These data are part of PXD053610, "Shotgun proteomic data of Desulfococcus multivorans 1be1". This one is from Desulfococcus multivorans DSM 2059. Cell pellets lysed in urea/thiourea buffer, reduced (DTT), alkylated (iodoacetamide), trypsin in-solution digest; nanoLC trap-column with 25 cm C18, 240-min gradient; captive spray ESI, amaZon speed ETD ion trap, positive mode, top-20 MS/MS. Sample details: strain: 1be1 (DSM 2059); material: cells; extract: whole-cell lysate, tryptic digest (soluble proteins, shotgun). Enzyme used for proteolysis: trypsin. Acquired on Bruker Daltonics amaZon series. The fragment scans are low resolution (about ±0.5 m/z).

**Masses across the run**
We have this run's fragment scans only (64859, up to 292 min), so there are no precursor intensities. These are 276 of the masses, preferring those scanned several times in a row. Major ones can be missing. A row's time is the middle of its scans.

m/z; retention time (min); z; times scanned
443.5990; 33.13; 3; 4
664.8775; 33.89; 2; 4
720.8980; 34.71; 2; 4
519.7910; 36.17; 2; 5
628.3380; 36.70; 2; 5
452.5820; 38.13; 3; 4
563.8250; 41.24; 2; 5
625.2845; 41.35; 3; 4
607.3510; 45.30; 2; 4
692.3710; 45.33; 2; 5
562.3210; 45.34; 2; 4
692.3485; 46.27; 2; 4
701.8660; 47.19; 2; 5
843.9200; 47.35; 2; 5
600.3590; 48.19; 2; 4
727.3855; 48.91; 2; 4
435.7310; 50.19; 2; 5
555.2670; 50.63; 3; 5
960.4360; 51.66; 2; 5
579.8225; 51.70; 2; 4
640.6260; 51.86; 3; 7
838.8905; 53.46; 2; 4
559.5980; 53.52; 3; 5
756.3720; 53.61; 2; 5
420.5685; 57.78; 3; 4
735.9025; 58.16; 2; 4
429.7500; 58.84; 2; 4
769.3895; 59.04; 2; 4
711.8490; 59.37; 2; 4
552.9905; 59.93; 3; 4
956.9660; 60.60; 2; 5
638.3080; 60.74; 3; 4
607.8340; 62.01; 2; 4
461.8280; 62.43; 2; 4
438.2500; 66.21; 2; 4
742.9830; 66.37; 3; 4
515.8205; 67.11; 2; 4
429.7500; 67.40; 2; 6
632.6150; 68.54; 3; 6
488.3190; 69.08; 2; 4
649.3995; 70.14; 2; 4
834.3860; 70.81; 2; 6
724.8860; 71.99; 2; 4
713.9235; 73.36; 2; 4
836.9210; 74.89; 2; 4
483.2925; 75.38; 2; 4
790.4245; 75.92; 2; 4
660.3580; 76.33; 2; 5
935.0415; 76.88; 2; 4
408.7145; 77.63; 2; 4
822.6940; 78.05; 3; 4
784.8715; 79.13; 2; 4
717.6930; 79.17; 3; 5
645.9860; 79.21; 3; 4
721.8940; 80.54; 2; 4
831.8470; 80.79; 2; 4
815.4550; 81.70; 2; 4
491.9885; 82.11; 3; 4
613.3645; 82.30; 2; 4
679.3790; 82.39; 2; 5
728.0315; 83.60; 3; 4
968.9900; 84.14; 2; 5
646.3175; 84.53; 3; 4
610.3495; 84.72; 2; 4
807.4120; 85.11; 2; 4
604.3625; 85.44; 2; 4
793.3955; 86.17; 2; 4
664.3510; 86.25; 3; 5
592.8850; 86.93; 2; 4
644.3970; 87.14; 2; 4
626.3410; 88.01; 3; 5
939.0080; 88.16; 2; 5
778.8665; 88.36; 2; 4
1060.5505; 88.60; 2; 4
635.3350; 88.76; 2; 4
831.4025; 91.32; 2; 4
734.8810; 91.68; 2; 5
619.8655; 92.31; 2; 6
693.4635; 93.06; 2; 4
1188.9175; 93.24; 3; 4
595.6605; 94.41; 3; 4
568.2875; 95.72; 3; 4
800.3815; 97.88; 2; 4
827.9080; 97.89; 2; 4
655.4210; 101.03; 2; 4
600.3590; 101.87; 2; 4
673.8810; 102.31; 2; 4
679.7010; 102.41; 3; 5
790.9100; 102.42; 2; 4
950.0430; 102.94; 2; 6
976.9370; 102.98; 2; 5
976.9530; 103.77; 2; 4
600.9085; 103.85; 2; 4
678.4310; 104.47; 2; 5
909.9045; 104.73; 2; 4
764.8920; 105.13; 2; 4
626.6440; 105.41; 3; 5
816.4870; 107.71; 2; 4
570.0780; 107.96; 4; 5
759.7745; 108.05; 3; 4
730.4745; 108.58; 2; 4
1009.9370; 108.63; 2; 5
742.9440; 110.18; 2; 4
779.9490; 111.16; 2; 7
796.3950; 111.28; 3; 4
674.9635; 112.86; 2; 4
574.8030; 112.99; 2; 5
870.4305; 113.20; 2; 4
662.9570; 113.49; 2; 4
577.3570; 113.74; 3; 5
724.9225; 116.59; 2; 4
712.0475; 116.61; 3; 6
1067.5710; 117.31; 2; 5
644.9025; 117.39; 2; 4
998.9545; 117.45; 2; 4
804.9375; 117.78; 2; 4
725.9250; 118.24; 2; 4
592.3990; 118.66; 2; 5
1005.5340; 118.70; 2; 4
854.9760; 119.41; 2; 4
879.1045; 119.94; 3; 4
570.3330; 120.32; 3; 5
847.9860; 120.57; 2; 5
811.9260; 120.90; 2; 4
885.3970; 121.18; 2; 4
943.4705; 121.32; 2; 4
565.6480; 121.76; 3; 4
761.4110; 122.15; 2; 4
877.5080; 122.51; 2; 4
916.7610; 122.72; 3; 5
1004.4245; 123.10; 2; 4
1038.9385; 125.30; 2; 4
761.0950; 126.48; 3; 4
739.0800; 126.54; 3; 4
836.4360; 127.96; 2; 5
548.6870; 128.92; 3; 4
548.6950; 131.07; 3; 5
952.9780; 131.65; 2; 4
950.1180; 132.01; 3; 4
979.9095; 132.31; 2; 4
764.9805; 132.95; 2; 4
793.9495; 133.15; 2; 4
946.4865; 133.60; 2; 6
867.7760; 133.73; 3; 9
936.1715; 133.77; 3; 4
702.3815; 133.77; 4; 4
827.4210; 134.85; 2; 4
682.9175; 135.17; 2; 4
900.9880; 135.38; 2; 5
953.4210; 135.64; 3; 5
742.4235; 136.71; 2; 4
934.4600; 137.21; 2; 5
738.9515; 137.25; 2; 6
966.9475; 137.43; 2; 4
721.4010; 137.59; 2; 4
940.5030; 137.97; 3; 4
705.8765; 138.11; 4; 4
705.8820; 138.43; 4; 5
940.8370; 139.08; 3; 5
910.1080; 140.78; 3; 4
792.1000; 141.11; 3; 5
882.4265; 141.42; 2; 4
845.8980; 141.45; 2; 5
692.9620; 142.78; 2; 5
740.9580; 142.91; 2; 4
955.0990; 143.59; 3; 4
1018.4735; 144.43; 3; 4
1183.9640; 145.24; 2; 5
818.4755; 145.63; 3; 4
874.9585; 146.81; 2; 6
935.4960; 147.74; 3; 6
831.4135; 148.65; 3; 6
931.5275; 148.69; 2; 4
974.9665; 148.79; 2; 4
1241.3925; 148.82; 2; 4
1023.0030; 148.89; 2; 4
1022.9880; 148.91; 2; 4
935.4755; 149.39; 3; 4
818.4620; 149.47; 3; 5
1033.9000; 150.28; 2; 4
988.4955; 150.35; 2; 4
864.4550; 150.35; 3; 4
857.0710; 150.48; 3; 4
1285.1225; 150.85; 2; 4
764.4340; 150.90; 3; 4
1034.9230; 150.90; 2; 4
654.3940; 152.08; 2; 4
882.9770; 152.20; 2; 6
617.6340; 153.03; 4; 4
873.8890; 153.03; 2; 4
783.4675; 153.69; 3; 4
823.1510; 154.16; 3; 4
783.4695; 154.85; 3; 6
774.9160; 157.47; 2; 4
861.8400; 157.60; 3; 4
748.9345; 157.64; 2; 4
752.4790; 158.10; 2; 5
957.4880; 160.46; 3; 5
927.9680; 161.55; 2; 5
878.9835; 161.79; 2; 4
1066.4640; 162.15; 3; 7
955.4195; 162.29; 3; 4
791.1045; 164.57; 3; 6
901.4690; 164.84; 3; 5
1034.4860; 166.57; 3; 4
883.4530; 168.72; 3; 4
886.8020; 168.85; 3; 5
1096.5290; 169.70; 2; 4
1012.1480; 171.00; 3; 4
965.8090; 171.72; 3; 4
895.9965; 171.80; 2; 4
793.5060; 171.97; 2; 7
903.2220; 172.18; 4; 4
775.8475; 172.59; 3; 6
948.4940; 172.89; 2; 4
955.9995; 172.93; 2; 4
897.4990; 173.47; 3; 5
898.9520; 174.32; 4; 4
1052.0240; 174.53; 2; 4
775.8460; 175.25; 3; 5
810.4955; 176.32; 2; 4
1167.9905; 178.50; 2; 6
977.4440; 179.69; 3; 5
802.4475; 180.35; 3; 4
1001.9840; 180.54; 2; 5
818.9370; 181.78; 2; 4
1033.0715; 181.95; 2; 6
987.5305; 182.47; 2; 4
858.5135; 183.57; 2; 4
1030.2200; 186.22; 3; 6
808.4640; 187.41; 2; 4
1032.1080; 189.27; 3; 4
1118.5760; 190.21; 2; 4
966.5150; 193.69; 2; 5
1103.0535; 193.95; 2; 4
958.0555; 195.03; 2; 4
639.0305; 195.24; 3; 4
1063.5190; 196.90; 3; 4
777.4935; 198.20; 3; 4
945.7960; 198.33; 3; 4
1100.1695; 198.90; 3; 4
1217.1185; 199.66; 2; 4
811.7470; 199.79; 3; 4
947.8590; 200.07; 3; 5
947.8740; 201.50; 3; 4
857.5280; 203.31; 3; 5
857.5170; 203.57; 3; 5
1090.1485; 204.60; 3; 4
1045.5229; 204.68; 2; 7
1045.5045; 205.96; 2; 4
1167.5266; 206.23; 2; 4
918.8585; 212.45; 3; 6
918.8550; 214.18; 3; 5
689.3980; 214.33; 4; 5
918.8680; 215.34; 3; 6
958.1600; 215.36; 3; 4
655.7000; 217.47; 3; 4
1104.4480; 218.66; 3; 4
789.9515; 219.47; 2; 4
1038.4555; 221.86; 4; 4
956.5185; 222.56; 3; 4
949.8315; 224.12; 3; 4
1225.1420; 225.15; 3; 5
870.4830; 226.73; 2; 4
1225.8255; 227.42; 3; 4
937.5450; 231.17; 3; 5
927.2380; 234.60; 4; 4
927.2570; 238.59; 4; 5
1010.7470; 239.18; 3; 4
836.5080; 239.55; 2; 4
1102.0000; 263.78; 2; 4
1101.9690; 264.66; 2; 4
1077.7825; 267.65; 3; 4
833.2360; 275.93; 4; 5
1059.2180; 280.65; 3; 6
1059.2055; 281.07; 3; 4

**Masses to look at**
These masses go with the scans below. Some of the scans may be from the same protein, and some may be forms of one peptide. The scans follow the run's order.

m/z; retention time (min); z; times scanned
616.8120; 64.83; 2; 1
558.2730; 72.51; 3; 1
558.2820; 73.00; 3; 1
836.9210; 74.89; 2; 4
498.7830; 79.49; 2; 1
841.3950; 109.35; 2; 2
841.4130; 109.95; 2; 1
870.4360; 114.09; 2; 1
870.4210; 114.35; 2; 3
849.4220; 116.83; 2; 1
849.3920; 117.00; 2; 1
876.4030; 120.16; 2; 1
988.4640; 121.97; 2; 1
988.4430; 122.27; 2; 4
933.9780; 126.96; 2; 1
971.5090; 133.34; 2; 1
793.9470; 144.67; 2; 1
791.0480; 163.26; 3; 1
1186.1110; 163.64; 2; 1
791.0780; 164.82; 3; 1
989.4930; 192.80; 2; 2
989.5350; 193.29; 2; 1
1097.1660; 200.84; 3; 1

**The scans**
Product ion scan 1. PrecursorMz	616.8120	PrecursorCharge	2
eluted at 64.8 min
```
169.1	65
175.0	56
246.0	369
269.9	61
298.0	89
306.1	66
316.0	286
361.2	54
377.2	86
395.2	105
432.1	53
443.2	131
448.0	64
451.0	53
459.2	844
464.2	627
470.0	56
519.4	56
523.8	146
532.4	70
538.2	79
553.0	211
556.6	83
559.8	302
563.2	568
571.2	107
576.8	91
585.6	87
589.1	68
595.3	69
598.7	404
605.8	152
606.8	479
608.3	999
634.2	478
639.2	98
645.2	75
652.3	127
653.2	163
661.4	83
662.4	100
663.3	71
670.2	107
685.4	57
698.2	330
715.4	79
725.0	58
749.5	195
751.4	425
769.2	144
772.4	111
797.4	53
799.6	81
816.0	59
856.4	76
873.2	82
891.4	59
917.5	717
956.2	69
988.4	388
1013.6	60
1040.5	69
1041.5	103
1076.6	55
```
Candidate: EGEPASVVSAMR [0.99]
Source protein: GMP synthase (glutamine-hydrolyzing) (dsmv_0904, S7VJY6)
Peaks accounted for: 169.1 b2-H2O, 175.0 y1, 298.0 b3-H2O, 306.1 y2, 316.0 b3, 377.2 y3, 395.2 b4-H2O, 459.2 y9^2+, 464.2 y4, 523.8 y10^2+, 563.2 y5, 571.2 b6, 645.2 y6-NH3, 652.3 b7-H2O, 662.4 y6, 670.2 b7, 749.5 y7, 751.4 b8-H2O, 769.2 b8, 856.4 b9, 917.5 y9, 1040.5 b11-H2O

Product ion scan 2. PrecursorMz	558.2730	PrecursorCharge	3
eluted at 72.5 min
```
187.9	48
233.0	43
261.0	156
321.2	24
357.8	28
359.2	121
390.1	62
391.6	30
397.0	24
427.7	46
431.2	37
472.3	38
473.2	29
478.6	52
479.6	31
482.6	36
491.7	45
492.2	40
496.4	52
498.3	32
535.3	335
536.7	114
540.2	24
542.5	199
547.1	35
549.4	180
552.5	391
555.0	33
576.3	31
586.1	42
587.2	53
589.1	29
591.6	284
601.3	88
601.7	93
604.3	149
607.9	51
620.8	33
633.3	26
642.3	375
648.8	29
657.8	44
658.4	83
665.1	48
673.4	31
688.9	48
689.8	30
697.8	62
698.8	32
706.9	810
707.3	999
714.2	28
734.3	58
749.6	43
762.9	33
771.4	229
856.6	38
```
Candidate: MEETISQHGGMLIAR [0.99]
Source protein: Small ribosomal subunit protein bS6 (rpsF, S7TQL5)
Peaks accounted for: 233.0 a2, 261.0 b2, 359.2 y3 or y7^2+, 390.1 b3, 427.7 y8^2+, 472.3 y4, 478.6 b8^2+, 491.7 y9^2+, 535.3 y10^2+, 552.5 prec-H2O^3+, 591.6 y11^2+, 601.7 b11^2+, 604.3 b5, 642.3 y12^2+ or y6-H2O, 657.8 b12^2+, 707.3 y13^2+, 771.4 y14^2+

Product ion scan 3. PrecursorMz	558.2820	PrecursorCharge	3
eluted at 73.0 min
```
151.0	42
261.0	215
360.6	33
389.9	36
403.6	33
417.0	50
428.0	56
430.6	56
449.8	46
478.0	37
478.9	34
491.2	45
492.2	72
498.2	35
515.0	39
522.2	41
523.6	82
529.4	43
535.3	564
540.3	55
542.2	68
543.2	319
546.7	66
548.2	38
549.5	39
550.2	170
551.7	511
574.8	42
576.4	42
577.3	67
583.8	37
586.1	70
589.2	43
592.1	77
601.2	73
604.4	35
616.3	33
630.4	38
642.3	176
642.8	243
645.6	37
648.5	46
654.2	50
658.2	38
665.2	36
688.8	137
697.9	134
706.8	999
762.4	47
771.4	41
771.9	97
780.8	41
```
Same precursor as scan 2 and at about the same time. Recurring here: that scan's b2, b5, y10^2+ and y13^2+.
Candidate: MEETISQHGGMLIAR [0.99]
Source protein: Small ribosomal subunit protein bS6 (rpsF, S7TQL5)
Peaks accounted for: 261.0 b2, 491.2 b4, 535.3 y10^2+, 604.4 b5, 642.8 y12^2+, 697.9 y13-H2O^2+, 706.8 y13^2+, 771.9 y14^2+

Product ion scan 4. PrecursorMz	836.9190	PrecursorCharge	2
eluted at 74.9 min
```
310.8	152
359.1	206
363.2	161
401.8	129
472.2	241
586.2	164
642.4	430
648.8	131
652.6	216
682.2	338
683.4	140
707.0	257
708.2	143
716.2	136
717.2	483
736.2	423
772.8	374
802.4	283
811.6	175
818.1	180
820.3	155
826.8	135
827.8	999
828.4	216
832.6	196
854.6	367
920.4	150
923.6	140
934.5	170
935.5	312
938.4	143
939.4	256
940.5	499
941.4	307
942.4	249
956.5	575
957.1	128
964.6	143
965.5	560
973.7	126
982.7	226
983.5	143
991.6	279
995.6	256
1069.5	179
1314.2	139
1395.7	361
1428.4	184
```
Candidate: MEETISQHGGMLIAR [0.98]
Source protein: Small ribosomal subunit protein bS6 (rpsF, S7TQL5)
Peaks accounted for: 359.1 y3, 472.2 y4, 586.2 b5-H2O, 642.4 y12^2+ or y6-H2O, 707.0 y13^2+, 717.2 y7, 802.4 b7-NH3, 827.8 prec-H2O^2+, 854.6 y8, 938.4 b8-H2O, 939.4 b8-NH3, 956.5 b8, 982.7 y9, 1069.5 y10

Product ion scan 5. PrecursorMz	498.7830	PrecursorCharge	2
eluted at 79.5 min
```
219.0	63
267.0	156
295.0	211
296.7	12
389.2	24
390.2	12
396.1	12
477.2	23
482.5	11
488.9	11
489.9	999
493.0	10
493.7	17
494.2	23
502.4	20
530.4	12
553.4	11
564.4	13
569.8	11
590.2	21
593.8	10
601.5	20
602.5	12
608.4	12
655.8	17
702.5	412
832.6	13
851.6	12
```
Candidate: YMTVLLEK [0.99]
Source protein: Small ribosomal subunit protein bS6 (rpsF, S7TQL5)
Peaks accounted for: 267.0 a2, 295.0 b2, 389.2 y3, 477.2 b4-H2O, 489.9 prec-H2O^2+, 590.2 b5-H2O, 601.5 y5, 702.5 y6

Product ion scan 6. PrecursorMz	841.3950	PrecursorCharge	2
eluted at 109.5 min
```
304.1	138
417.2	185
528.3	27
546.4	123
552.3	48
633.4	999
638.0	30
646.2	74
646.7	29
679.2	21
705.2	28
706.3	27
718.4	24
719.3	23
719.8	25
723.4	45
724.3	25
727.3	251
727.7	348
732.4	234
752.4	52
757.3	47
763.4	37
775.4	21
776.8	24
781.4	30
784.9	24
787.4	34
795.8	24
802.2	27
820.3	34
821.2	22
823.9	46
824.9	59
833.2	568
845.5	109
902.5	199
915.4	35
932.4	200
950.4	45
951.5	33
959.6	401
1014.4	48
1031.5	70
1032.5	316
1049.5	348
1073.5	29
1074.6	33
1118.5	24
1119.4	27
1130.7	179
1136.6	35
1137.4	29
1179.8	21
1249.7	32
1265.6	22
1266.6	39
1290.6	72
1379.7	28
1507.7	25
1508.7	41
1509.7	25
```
Candidate: LDYC[Carbamidomethyl]GNGGLVSELER [0.99]
Source protein: Small ribosomal subunit protein bS6 (rpsF, S7TQL5)
Peaks accounted for: 304.1 y2, 417.2 y3, 546.4 y4, 552.3 b4, 633.4 y5, 705.2 b6-H2O, 723.4 b6, 724.3 b6 isotope, 727.7 y13^2+, 732.4 y6, 752.4 a7, 763.4 b7-NH3, 784.9 y14^2+, 820.3 b8-NH3, 821.2 b8-NH3 isotope, 845.5 y7, 902.5 y8, 932.4 b9-H2O, 950.4 b9, 951.5 b9 isotope, 959.6 y9, 1031.5 b10-H2O, 1032.5 b10-NH3, 1049.5 b10, 1073.5 y10, 1118.5 b11-H2O, 1119.4 b11-NH3, 1130.7 y11, 1136.6 b11, 1137.4 b11 isotope, 1265.6 b12, 1290.6 y12, 1507.7 b14

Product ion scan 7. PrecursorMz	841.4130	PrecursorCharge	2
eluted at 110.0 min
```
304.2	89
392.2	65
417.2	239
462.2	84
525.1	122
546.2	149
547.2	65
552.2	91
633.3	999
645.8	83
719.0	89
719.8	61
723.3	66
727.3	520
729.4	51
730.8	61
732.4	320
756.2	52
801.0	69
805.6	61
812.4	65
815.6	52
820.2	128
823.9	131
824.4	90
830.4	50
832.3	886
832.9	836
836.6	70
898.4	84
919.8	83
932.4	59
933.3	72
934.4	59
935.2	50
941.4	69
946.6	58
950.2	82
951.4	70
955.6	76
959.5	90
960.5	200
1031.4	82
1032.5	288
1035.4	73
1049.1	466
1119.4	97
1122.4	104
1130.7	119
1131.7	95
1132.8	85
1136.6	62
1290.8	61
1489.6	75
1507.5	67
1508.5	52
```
Same precursor as scan 6 and at about the same time. Shared peaks include scan 6's y2, y3, y4, y5, y6, y9, y11 and y13^2+.
Candidate: LDYC[Carbamidomethyl]GNGGLVSELER [0.99]
Source protein: Small ribosomal subunit protein bS6 (rpsF, S7TQL5)
Peaks accounted for: 304.2 y2, 392.2 b3, 417.2 y3, 546.2 y4, 547.2 y4 isotope, 552.2 b4, 633.3 y5, 645.8 y12^2+, 723.3 b6, 727.3 y13^2+, 732.4 y6, 832.3 prec-H2O^2+, 932.4 b9-H2O, 933.3 b9-NH3, 941.4 y9-H2O, 959.5 y9, 1031.4 b10-H2O, 1032.5 b10-NH3, 1119.4 b11-NH3, 1130.7 y11, 1131.7 y11 isotope, 1136.6 b11, 1489.6 b14-H2O, 1507.5 b14, 1508.5 b14 isotope

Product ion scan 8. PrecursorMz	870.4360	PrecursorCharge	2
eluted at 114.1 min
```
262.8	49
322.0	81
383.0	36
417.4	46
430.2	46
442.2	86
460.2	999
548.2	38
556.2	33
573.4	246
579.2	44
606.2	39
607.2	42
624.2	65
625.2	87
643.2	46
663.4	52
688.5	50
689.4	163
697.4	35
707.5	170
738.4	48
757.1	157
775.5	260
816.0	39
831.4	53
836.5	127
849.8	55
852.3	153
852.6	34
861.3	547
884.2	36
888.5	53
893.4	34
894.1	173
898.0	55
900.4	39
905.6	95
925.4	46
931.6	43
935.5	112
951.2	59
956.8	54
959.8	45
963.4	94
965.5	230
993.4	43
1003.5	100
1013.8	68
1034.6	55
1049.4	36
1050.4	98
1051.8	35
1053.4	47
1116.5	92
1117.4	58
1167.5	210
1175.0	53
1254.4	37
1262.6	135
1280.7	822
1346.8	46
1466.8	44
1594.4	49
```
Candidate: YETMVIVESDLPSEK [0.99]
Source protein: Small ribosomal subunit protein bS6 (rpsF, S7TQL5)
Peaks accounted for: 442.2 y4-H2O, 460.2 y4, 573.4 y5, 606.2 b5-H2O, 624.2 b5, 688.5 y6, 775.5 y7, 836.5 b7, 861.3 prec-H2O^2+, 965.5 b8, 1003.5 y9, 1034.6 b9-H2O, 1116.5 y10, 1117.4 y10 isotope, 1167.5 b10, 1262.6 b11-H2O, 1280.7 b11, 1346.8 y12

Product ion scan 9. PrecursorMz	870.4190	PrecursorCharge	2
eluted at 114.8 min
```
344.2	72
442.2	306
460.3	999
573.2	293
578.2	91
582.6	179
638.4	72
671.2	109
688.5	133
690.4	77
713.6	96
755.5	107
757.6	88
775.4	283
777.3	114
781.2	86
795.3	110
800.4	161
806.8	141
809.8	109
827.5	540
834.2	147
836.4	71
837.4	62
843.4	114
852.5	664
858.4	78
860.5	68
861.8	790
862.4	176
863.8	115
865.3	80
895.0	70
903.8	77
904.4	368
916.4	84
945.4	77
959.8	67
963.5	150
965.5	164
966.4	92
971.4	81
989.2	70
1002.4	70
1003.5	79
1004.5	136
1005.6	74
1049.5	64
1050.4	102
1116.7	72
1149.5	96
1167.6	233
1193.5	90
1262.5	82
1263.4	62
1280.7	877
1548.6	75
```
The same precursor as scan 8. The peaks in common include that scan's b10, b11, y4, y5, y6, y7, y9 and y10.
Candidate: YETMVIVESDLPSEK [0.99]
Source protein: Small ribosomal subunit protein bS6 (rpsF, S7TQL5)
Peaks accounted for: 442.2 y4-H2O, 460.3 y4, 573.2 y5, 688.5 y6, 775.4 y7, 836.4 b7, 861.8 prec-H2O^2+, 862.4 prec-NH3^2+, 904.4 y8, 965.5 b8, 966.4 b8 isotope, 1003.5 y9, 1116.7 y10, 1149.5 b10-H2O, 1167.6 b10, 1262.5 b11-H2O, 1263.4 b11-H2O isotope, 1280.7 b11

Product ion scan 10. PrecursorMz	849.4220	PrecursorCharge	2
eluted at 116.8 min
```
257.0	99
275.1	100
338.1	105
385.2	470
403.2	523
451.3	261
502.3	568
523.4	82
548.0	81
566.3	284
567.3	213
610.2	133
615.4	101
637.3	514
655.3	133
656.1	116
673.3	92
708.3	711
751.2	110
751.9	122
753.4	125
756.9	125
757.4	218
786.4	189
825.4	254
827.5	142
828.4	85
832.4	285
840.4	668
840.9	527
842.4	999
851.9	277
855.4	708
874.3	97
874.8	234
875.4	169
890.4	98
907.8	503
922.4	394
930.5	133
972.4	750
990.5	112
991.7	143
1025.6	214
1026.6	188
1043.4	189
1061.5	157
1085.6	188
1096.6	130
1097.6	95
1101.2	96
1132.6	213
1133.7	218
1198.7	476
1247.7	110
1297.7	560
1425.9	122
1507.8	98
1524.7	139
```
Candidate: AGTGGEEAGLFAADLYR [0.99]
Source protein: Peptide chain release factor 1 (prfA, S7VA85)
Peaks accounted for: 338.1 y2, 451.3 y3, 566.3 y4, 637.3 y5, 655.3 b8-H2O, 673.3 b8, 708.3 y6, 825.4 b10-H2O, 840.4 prec-H2O^2+, 855.4 y7, 972.4 b11-H2O, 990.5 b11, 1025.6 y9, 1043.4 b12-H2O, 1061.5 b12, 1096.6 y10, 1097.6 y10 isotope, 1132.6 b13, 1247.7 b14

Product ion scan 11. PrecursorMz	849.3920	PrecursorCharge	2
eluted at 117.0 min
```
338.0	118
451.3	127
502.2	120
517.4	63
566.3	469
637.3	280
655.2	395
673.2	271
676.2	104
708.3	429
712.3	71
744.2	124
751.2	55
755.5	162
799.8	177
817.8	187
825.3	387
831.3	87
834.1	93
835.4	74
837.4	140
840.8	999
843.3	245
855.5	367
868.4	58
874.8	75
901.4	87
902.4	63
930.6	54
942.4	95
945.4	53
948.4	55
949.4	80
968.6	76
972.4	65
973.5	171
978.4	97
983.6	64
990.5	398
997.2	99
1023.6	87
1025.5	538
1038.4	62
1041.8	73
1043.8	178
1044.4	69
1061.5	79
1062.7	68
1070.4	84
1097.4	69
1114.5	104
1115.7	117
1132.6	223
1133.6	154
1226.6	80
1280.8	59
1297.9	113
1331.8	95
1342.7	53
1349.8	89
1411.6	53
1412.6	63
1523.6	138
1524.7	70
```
The same precursor as scan 10 and at about the same time. Shared peaks include scan 10's b13, y2, y3, y4, y5, y6, y7 and y9.
Candidate: AGTGGEEAGLFAADLYR [0.99]
Source protein: Peptide chain release factor 1 (prfA, S7VA85)
Peaks accounted for: 338.0 y2, 451.3 y3, 566.3 y4, 637.3 y5, 655.2 b8-H2O, 673.2 b8, 708.3 y6, 712.3 b9-H2O, 825.3 b10-H2O, 837.4 y7-H2O, 840.8 prec-H2O^2+, 843.3 b10, 855.5 y7, 968.6 y8, 972.4 b11-H2O, 990.5 b11, 1025.5 y9, 1044.4 b12-NH3, 1061.5 b12, 1114.5 b13-H2O, 1132.6 b13, 1133.6 b13 isotope, 1342.7 b15-H2O, 1411.6 y13, 1523.6 b16, 1524.7 b16 isotope

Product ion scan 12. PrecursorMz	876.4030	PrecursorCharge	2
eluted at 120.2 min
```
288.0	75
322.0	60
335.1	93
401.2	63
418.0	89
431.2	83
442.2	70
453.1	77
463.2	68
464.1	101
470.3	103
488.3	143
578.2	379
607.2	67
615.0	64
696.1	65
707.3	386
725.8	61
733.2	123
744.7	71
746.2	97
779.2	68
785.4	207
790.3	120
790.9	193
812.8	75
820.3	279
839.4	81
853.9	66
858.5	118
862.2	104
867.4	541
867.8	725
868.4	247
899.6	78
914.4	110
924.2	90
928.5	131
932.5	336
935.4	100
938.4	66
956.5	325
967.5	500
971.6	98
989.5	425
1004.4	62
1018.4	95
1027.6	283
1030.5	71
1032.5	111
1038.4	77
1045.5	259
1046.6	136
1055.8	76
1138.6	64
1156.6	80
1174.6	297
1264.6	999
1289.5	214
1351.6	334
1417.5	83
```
Candidate: TADLSPEAFIEDQC[Carbamidomethyl]R [0.99]
Source protein: GMP synthase (glutamine-hydrolyzing) (dsmv_0904, S7VJY6)
Peaks accounted for: 288.0 b3, 335.1 y2, 401.2 b4, 463.2 y3, 470.3 b5-H2O, 488.3 b5, 578.2 y4, 707.3 y5, 785.4 b8, 820.3 y6, 867.8 prec-H2O^2+, 914.4 b9-H2O, 932.5 b9, 967.5 y7, 1027.6 b10-H2O, 1038.4 y8, 1045.5 b10, 1046.6 b10 isotope, 1156.6 b11-H2O, 1174.6 b11, 1264.6 y10, 1289.5 b12, 1351.6 y11

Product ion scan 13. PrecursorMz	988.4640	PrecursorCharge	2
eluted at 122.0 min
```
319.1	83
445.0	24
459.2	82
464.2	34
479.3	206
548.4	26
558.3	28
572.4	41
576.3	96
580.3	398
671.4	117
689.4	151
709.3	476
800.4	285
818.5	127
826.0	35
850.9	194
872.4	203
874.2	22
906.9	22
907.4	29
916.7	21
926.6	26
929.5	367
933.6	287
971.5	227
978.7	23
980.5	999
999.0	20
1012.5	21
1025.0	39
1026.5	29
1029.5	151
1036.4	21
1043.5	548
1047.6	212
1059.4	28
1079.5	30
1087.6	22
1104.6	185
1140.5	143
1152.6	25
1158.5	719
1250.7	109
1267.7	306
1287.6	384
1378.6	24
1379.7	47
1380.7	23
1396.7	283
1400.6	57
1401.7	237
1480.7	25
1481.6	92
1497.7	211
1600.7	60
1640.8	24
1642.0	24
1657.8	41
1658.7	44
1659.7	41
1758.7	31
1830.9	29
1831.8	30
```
Candidate: YLVSLLEDNGYETC[Carbamidomethyl]TAK [0.99]
Source protein: Response regulator receiver protein (dsmv_0147, S7TTL2)
Peaks accounted for: 319.1 y3, 479.3 y4, 548.4 a5, 558.3 b5-H2O, 576.3 b5, 580.3 y5, 671.4 b6-H2O, 689.4 b6, 709.3 y6, 800.4 b7-H2O, 818.5 b7, 850.9 y15^2+, 872.4 y7, 906.9 y16^2+, 929.5 y8, 933.6 b8, 1026.5 y9-NH3, 1029.5 b9-H2O, 1043.5 y9, 1047.6 b9, 1087.6 b10-NH3, 1104.6 b10, 1140.5 y10-H2O, 1158.5 y10, 1250.7 b11-NH3, 1267.7 b11, 1287.6 y11, 1378.6 b12-H2O, 1379.7 b12-NH3, 1380.7 b12-NH3 isotope, 1396.7 b12, 1400.6 y12, 1480.7 b13-NH3, 1497.7 b13, 1600.7 y14, 1640.8 b14-NH3, 1642.0 b14-NH3 isotope, 1657.8 b14, 1658.7 b14 isotope

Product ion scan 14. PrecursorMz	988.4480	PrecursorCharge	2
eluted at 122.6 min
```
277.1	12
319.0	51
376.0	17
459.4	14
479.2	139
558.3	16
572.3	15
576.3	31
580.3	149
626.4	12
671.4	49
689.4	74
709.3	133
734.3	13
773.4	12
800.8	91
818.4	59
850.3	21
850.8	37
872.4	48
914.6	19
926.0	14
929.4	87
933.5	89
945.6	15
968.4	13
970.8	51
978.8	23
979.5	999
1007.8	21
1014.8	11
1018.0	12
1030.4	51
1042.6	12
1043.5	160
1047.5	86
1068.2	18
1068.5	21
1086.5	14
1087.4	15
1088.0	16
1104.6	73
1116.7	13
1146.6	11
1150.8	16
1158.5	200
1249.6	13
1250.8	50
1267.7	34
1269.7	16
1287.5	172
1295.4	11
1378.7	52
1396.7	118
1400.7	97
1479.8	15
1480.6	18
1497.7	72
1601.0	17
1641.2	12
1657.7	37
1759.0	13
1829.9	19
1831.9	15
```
The same precursor as scan 13. Recurring here: that scan's y5, y6, y7, y8, y9, y10, y11 and y12.
Candidate: YLVSLLEDNGYETC[Carbamidomethyl]TAK [0.99]
Source protein: Response regulator receiver protein (dsmv_0147, S7TTL2)
Peaks accounted for: 319.0 y3, 479.2 y4, 576.3 b5, 580.3 y5, 671.4 b6-H2O, 689.4 b6, 709.3 y6, 800.8 y14^2+, 818.4 b7, 850.3 y15^2+, 872.4 y7, 929.4 y8, 933.5 b8, 979.5 prec-H2O^2+, 1030.4 b9-NH3, 1043.5 y9, 1047.5 b9, 1104.6 b10, 1158.5 y10, 1249.6 b11-H2O, 1267.7 b11, 1287.5 y11, 1378.7 b12-H2O, 1396.7 b12, 1400.7 y12, 1497.7 b13, 1657.7 b14, 1829.9 b16

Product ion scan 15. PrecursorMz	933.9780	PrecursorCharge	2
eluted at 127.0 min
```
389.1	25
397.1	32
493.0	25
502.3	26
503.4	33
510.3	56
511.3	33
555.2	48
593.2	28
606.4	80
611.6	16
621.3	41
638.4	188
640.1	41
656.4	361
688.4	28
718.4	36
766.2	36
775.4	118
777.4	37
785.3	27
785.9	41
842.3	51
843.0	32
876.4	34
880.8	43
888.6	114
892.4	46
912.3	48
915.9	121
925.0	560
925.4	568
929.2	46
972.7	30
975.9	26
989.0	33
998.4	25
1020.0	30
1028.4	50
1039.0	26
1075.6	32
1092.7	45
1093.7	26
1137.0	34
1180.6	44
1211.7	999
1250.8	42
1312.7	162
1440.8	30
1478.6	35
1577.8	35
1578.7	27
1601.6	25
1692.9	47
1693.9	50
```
Candidate: IALEQTPPELSADIVDR [0.99]
Source protein: Cell shape-determining protein MreB (mreB, S7TQ20)
Peaks accounted for: 502.3 y4, 606.4 y11^2+, 638.4 b6-H2O, 656.4 b6, 688.4 y6, 775.4 y7, 888.6 y8, 925.4 prec-H2O^2+, 1075.6 b10-NH3, 1092.7 b10, 1093.7 b10 isotope, 1211.7 y11, 1250.8 b12, 1312.7 y12, 1440.8 y13, 1577.8 b15, 1578.7 b15 isotope, 1692.9 b16, 1693.9 b16 isotope

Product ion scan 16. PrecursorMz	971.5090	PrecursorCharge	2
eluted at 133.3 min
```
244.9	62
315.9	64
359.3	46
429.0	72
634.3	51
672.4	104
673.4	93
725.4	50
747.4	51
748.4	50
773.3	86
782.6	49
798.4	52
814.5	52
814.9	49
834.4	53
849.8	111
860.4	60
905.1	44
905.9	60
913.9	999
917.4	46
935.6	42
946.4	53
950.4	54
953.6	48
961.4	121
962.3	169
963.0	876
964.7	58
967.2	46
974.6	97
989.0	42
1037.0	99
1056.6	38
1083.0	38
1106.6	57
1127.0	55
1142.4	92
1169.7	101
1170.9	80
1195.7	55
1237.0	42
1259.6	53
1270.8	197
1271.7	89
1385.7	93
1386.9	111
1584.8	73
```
Candidate: DEALKDTPVLIISGMPSR [0.99]
Source protein: Response regulator receiver protein (dsmv_0147, S7TTL2)
Peaks accounted for: 315.9 b3, 359.3 y3, 429.0 b4, 634.3 y6, 672.4 b6, 747.4 y7, 773.3 b7, 849.8 y16^2+, 860.4 y8, 905.1 y17-H2O^2+, 913.9 y17^2+, 962.3 prec-H2O^2+, 1169.7 y11, 1170.9 y11 isotope, 1195.7 b11, 1270.8 y12, 1271.7 y12 isotope, 1385.7 y13

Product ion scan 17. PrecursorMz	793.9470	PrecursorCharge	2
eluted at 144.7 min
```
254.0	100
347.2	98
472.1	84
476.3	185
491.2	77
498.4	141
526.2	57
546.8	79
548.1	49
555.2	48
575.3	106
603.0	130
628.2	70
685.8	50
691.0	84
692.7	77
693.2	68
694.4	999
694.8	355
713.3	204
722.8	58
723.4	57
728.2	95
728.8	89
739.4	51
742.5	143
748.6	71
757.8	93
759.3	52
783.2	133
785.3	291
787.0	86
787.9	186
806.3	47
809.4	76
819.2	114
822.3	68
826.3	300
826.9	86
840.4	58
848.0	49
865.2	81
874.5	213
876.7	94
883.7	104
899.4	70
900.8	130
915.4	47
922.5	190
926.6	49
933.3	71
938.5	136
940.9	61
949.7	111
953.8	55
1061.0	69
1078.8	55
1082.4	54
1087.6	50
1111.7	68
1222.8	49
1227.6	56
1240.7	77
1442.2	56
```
Candidate: AAISEQIDAIVETVK [0.99]
Source protein: Cell shape-determining protein MreB (mreB, S7TQ20)
Peaks accounted for: 347.2 y3, 472.1 b5, 476.3 y4, 575.3 y5, 713.3 b7, 722.8 y13^2+, 742.5 y7-NH3, 874.5 y8, 899.4 b9, 1111.7 b11, 1227.6 y11-NH3, 1240.7 b12

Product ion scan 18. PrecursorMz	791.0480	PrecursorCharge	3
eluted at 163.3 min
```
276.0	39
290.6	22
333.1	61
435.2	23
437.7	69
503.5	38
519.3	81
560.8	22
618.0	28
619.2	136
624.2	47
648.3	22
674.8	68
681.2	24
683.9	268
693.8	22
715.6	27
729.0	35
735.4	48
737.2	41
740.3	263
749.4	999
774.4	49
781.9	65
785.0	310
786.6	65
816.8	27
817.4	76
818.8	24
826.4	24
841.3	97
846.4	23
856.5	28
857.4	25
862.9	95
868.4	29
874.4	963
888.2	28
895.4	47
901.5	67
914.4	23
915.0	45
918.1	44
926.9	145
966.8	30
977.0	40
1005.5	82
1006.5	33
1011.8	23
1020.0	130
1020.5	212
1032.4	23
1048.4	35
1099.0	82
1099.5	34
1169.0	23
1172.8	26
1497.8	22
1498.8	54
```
Candidate: AERPDLITLDLEMPEEWGTR [0.99]
Source protein: Response regulator receiver protein (dsmv_0147, S7TTL2)
Peaks accounted for: 276.0 y2, 333.1 y3, 437.7 y7^2+, 503.5 y8^2+, 519.3 y4, 619.2 b11^2+, 624.2 y10^2+, 648.3 y5, 683.9 b12^2+, 740.3 b13-H2O^2+, 749.4 b13^2+, 785.0 prec-H2O^3+, 856.5 y7-H2O, 862.9 b15^2+, 874.4 y7, 926.9 b16^2+, 1005.5 y8, 1006.5 y8 isotope, 1020.5 b17^2+, 1099.0 b19^2+, 1497.8 b13

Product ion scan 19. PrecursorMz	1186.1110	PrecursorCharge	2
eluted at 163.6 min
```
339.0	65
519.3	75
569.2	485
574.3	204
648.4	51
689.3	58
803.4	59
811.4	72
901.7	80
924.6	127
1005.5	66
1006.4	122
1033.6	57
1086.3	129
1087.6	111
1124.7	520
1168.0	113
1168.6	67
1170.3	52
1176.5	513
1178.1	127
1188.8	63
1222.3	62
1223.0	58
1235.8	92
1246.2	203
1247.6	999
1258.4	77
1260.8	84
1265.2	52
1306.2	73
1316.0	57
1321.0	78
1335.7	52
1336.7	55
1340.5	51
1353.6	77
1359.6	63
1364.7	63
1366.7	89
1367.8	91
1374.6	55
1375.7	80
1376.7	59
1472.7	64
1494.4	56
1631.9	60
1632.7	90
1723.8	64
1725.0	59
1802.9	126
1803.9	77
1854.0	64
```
The same neutral mass as scan 18, in a different charge state and at about the same time. Shared peaks include that scan's y4, y5 and y8.
Candidate: AERPDLITLDLEMPEEWGTR [0.90]
Source protein: Response regulator receiver protein (dsmv_0147, S7TTL2)
Peaks accounted for: 519.3 y4, 569.2 b5, 648.4 y5, 1005.5 y8, 1086.3 y18^2+, 1124.7 b10, 1247.6 y10, 1366.7 b12, 1367.8 b12 isotope, 1723.8 b15, 1725.0 b15 isotope, 1802.9 y15, 1803.9 y15 isotope

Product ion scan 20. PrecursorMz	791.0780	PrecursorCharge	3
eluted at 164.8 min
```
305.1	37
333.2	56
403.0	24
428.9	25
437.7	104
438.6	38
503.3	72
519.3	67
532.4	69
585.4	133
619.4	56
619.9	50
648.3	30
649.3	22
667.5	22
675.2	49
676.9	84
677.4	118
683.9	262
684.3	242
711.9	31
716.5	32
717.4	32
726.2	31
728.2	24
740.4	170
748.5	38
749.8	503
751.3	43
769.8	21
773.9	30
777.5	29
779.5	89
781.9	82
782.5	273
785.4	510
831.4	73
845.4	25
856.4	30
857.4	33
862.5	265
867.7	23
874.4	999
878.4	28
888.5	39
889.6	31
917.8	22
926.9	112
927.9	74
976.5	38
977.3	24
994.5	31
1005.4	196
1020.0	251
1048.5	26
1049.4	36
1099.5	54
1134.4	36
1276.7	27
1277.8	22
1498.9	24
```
The same neutral mass as scan 19, at another charge. Shared peaks include scan 19's y4, y5 and y8.
Candidate: AERPDLITLDLEMPEEWGTR [0.90]
Source protein: Response regulator receiver protein (dsmv_0147, S7TTL2)
Peaks accounted for: 333.2 y3, 437.7 y7^2+, 503.3 y8^2+, 519.3 y4, 619.4 b11^2+, 648.3 y5, 683.9 b12^2+, 740.4 b13-H2O^2+, 749.8 b13^2+, 785.4 prec-H2O^3+, 845.4 y14^2+, 856.4 y7-H2O, 857.4 y7-NH3, 862.5 b15^2+, 874.4 y7, 878.4 b8-H2O, 926.9 b16^2+, 1005.4 y8, 1020.0 b17^2+, 1048.5 b18^2+, 1134.4 y9

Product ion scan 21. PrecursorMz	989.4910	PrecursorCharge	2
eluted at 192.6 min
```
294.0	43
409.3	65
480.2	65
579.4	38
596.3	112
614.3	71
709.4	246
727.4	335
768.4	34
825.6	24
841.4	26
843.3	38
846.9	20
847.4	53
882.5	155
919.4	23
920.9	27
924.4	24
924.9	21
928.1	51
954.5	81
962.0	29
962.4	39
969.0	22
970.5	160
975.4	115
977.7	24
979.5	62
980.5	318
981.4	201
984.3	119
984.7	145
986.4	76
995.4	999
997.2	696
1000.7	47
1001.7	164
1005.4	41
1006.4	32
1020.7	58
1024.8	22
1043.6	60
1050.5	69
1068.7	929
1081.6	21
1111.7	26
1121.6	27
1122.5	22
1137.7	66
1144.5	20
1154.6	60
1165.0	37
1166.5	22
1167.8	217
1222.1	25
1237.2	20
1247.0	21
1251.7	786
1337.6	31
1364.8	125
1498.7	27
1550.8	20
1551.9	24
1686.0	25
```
Candidate: TIAAAGEIPALEDFVADFK [0.99]
Source protein: 3-methylmercaptopropionyl-CoA dehydrogenase (dsmv_2196, S7V9K7)
Peaks accounted for: 409.3 y3, 480.2 y4, 579.4 y5, 596.3 b7-H2O, 614.3 b7, 709.4 b8-H2O or y6-NH3, 727.4 b8, 841.4 y7, 882.5 y17^2+, 970.5 y8, 980.5 prec-H2O^2+, 1137.7 b12, 1154.6 y10, 1251.7 y11, 1364.8 y12, 1498.7 b15, 1550.8 y14, 1551.9 b16-H2O

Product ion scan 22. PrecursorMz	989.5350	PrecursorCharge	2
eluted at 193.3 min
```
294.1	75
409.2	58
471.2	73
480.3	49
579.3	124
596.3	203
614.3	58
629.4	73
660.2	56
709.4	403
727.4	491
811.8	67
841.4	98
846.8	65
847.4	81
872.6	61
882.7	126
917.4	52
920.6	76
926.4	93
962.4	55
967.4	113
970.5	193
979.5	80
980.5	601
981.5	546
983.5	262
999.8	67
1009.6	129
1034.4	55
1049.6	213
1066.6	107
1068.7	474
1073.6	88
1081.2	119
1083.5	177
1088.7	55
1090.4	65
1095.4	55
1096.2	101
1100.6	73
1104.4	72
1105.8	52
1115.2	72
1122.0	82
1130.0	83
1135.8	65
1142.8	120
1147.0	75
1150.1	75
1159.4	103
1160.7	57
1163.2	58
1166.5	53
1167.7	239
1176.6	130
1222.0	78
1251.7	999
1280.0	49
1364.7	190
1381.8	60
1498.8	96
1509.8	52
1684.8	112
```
The same precursor as scan 21. Shared peaks include scan 21's y3, y4, y5, y7, y8, y11, y12 and y17^2+.
Candidate: TIAAAGEIPALEDFVADFK [0.99]
Source protein: 3-methylmercaptopropionyl-CoA dehydrogenase (dsmv_2196, S7V9K7)
Peaks accounted for: 294.1 y2, 409.2 y3, 480.3 y4, 579.3 y5, 596.3 b7-H2O, 614.3 b7, 709.4 b8-H2O, 727.4 b8, 841.4 y7, 847.4 y16^2+, 882.7 y17^2+, 970.5 y8, 980.5 prec-H2O^2+, 1066.6 y9-NH3, 1083.5 y9, 1251.7 y11, 1364.7 y12, 1381.8 b14-H2O, 1498.8 b15, 1684.8 b17

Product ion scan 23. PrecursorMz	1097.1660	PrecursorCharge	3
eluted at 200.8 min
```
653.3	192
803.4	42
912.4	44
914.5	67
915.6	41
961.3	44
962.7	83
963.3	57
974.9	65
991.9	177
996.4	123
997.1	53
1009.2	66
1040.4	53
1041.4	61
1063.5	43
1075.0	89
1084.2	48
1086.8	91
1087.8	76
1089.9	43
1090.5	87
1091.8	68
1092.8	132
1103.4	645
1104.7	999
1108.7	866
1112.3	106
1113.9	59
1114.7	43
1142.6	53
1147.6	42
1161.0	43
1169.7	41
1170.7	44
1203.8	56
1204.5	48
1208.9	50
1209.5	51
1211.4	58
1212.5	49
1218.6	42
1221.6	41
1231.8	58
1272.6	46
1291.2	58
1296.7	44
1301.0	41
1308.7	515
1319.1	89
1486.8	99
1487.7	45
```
Candidate: none found

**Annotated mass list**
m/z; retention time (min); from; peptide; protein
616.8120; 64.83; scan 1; EGEPASVVSAMR; GMP synthase (glutamine-hydrolyzing) (S7VJY6)
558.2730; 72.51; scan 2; MEETISQHGGMLIAR; rpsF
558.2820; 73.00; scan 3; MEETISQHGGMLIAR; rpsF
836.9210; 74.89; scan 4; MEETISQHGGMLIAR; rpsF
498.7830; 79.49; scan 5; YMTVLLEK; rpsF
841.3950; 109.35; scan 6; LDYC[Carbamidomethyl]GNGGLVSELER; rpsF
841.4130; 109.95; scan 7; LDYC[Carbamidomethyl]GNGGLVSELER; rpsF
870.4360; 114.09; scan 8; YETMVIVESDLPSEK; rpsF
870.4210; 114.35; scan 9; YETMVIVESDLPSEK; rpsF
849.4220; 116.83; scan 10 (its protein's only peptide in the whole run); AGTGGEEAGLFAADLYR; prfA (rests on one peptide)
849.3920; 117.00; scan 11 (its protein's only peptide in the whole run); AGTGGEEAGLFAADLYR; prfA (rests on one peptide)
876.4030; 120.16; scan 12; TADLSPEAFIEDQC[Carbamidomethyl]R; GMP synthase (glutamine-hydrolyzing) (S7VJY6)
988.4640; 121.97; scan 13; YLVSLLEDNGYETC[Carbamidomethyl]TAK; Response regulator receiver protein (S7TTL2)
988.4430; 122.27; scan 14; YLVSLLEDNGYETC[Carbamidomethyl]TAK; Response regulator receiver protein (S7TTL2)
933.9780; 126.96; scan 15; IALEQTPPELSADIVDR; mreB
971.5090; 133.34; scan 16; DEALKDTPVLIISGMPSR; Response regulator receiver protein (S7TTL2)
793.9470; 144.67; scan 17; AAISEQIDAIVETVK; mreB
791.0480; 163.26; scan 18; AERPDLITLDLEMPEEWGTR; Response regulator receiver protein (S7TTL2)
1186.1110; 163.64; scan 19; AERPDLITLDLEMPEEWGTR; Response regulator receiver protein (S7TTL2)
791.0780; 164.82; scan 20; AERPDLITLDLEMPEEWGTR; Response regulator receiver protein (S7TTL2)
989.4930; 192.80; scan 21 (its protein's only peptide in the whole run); TIAAAGEIPALEDFVADFK; 3-methylmercaptopropionyl-CoA dehydrogenase (S7V9K7) (rests on one peptide)
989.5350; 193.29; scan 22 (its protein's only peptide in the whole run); TIAAAGEIPALEDFVADFK; 3-methylmercaptopropionyl-CoA dehydrogenase (S7V9K7) (rests on one peptide)
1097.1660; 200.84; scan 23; not assigned; -

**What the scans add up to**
- Scans 1 and 12: 2 peptides of GMP synthase (glutamine-hydrolyzing) (dsmv_0904, S7VJY6). These scans cover residues 8-22 and 70-81 of its 321 residues.
- Scans 2, 3, 4, 5, 6, 7, 8 and 9: 4 peptides of Small ribosomal subunit protein bS6 (rpsF, S7TQL5). These scans cover residues 4-18, 26-40, 63-77 and 88-95 of its 142 residues.
- Scans 13, 14, 16, 18, 19 and 20: 3 peptides of Response regulator receiver protein (dsmv_0147, S7TTL2). These scans cover residues 17-33, 44-63 and 71-88 of its 117 residues.
- Scans 15 and 17: 2 peptides of Cell shape-determining protein MreB (mreB, S7TQ20). These scans cover residues 260-291 of its 347 residues.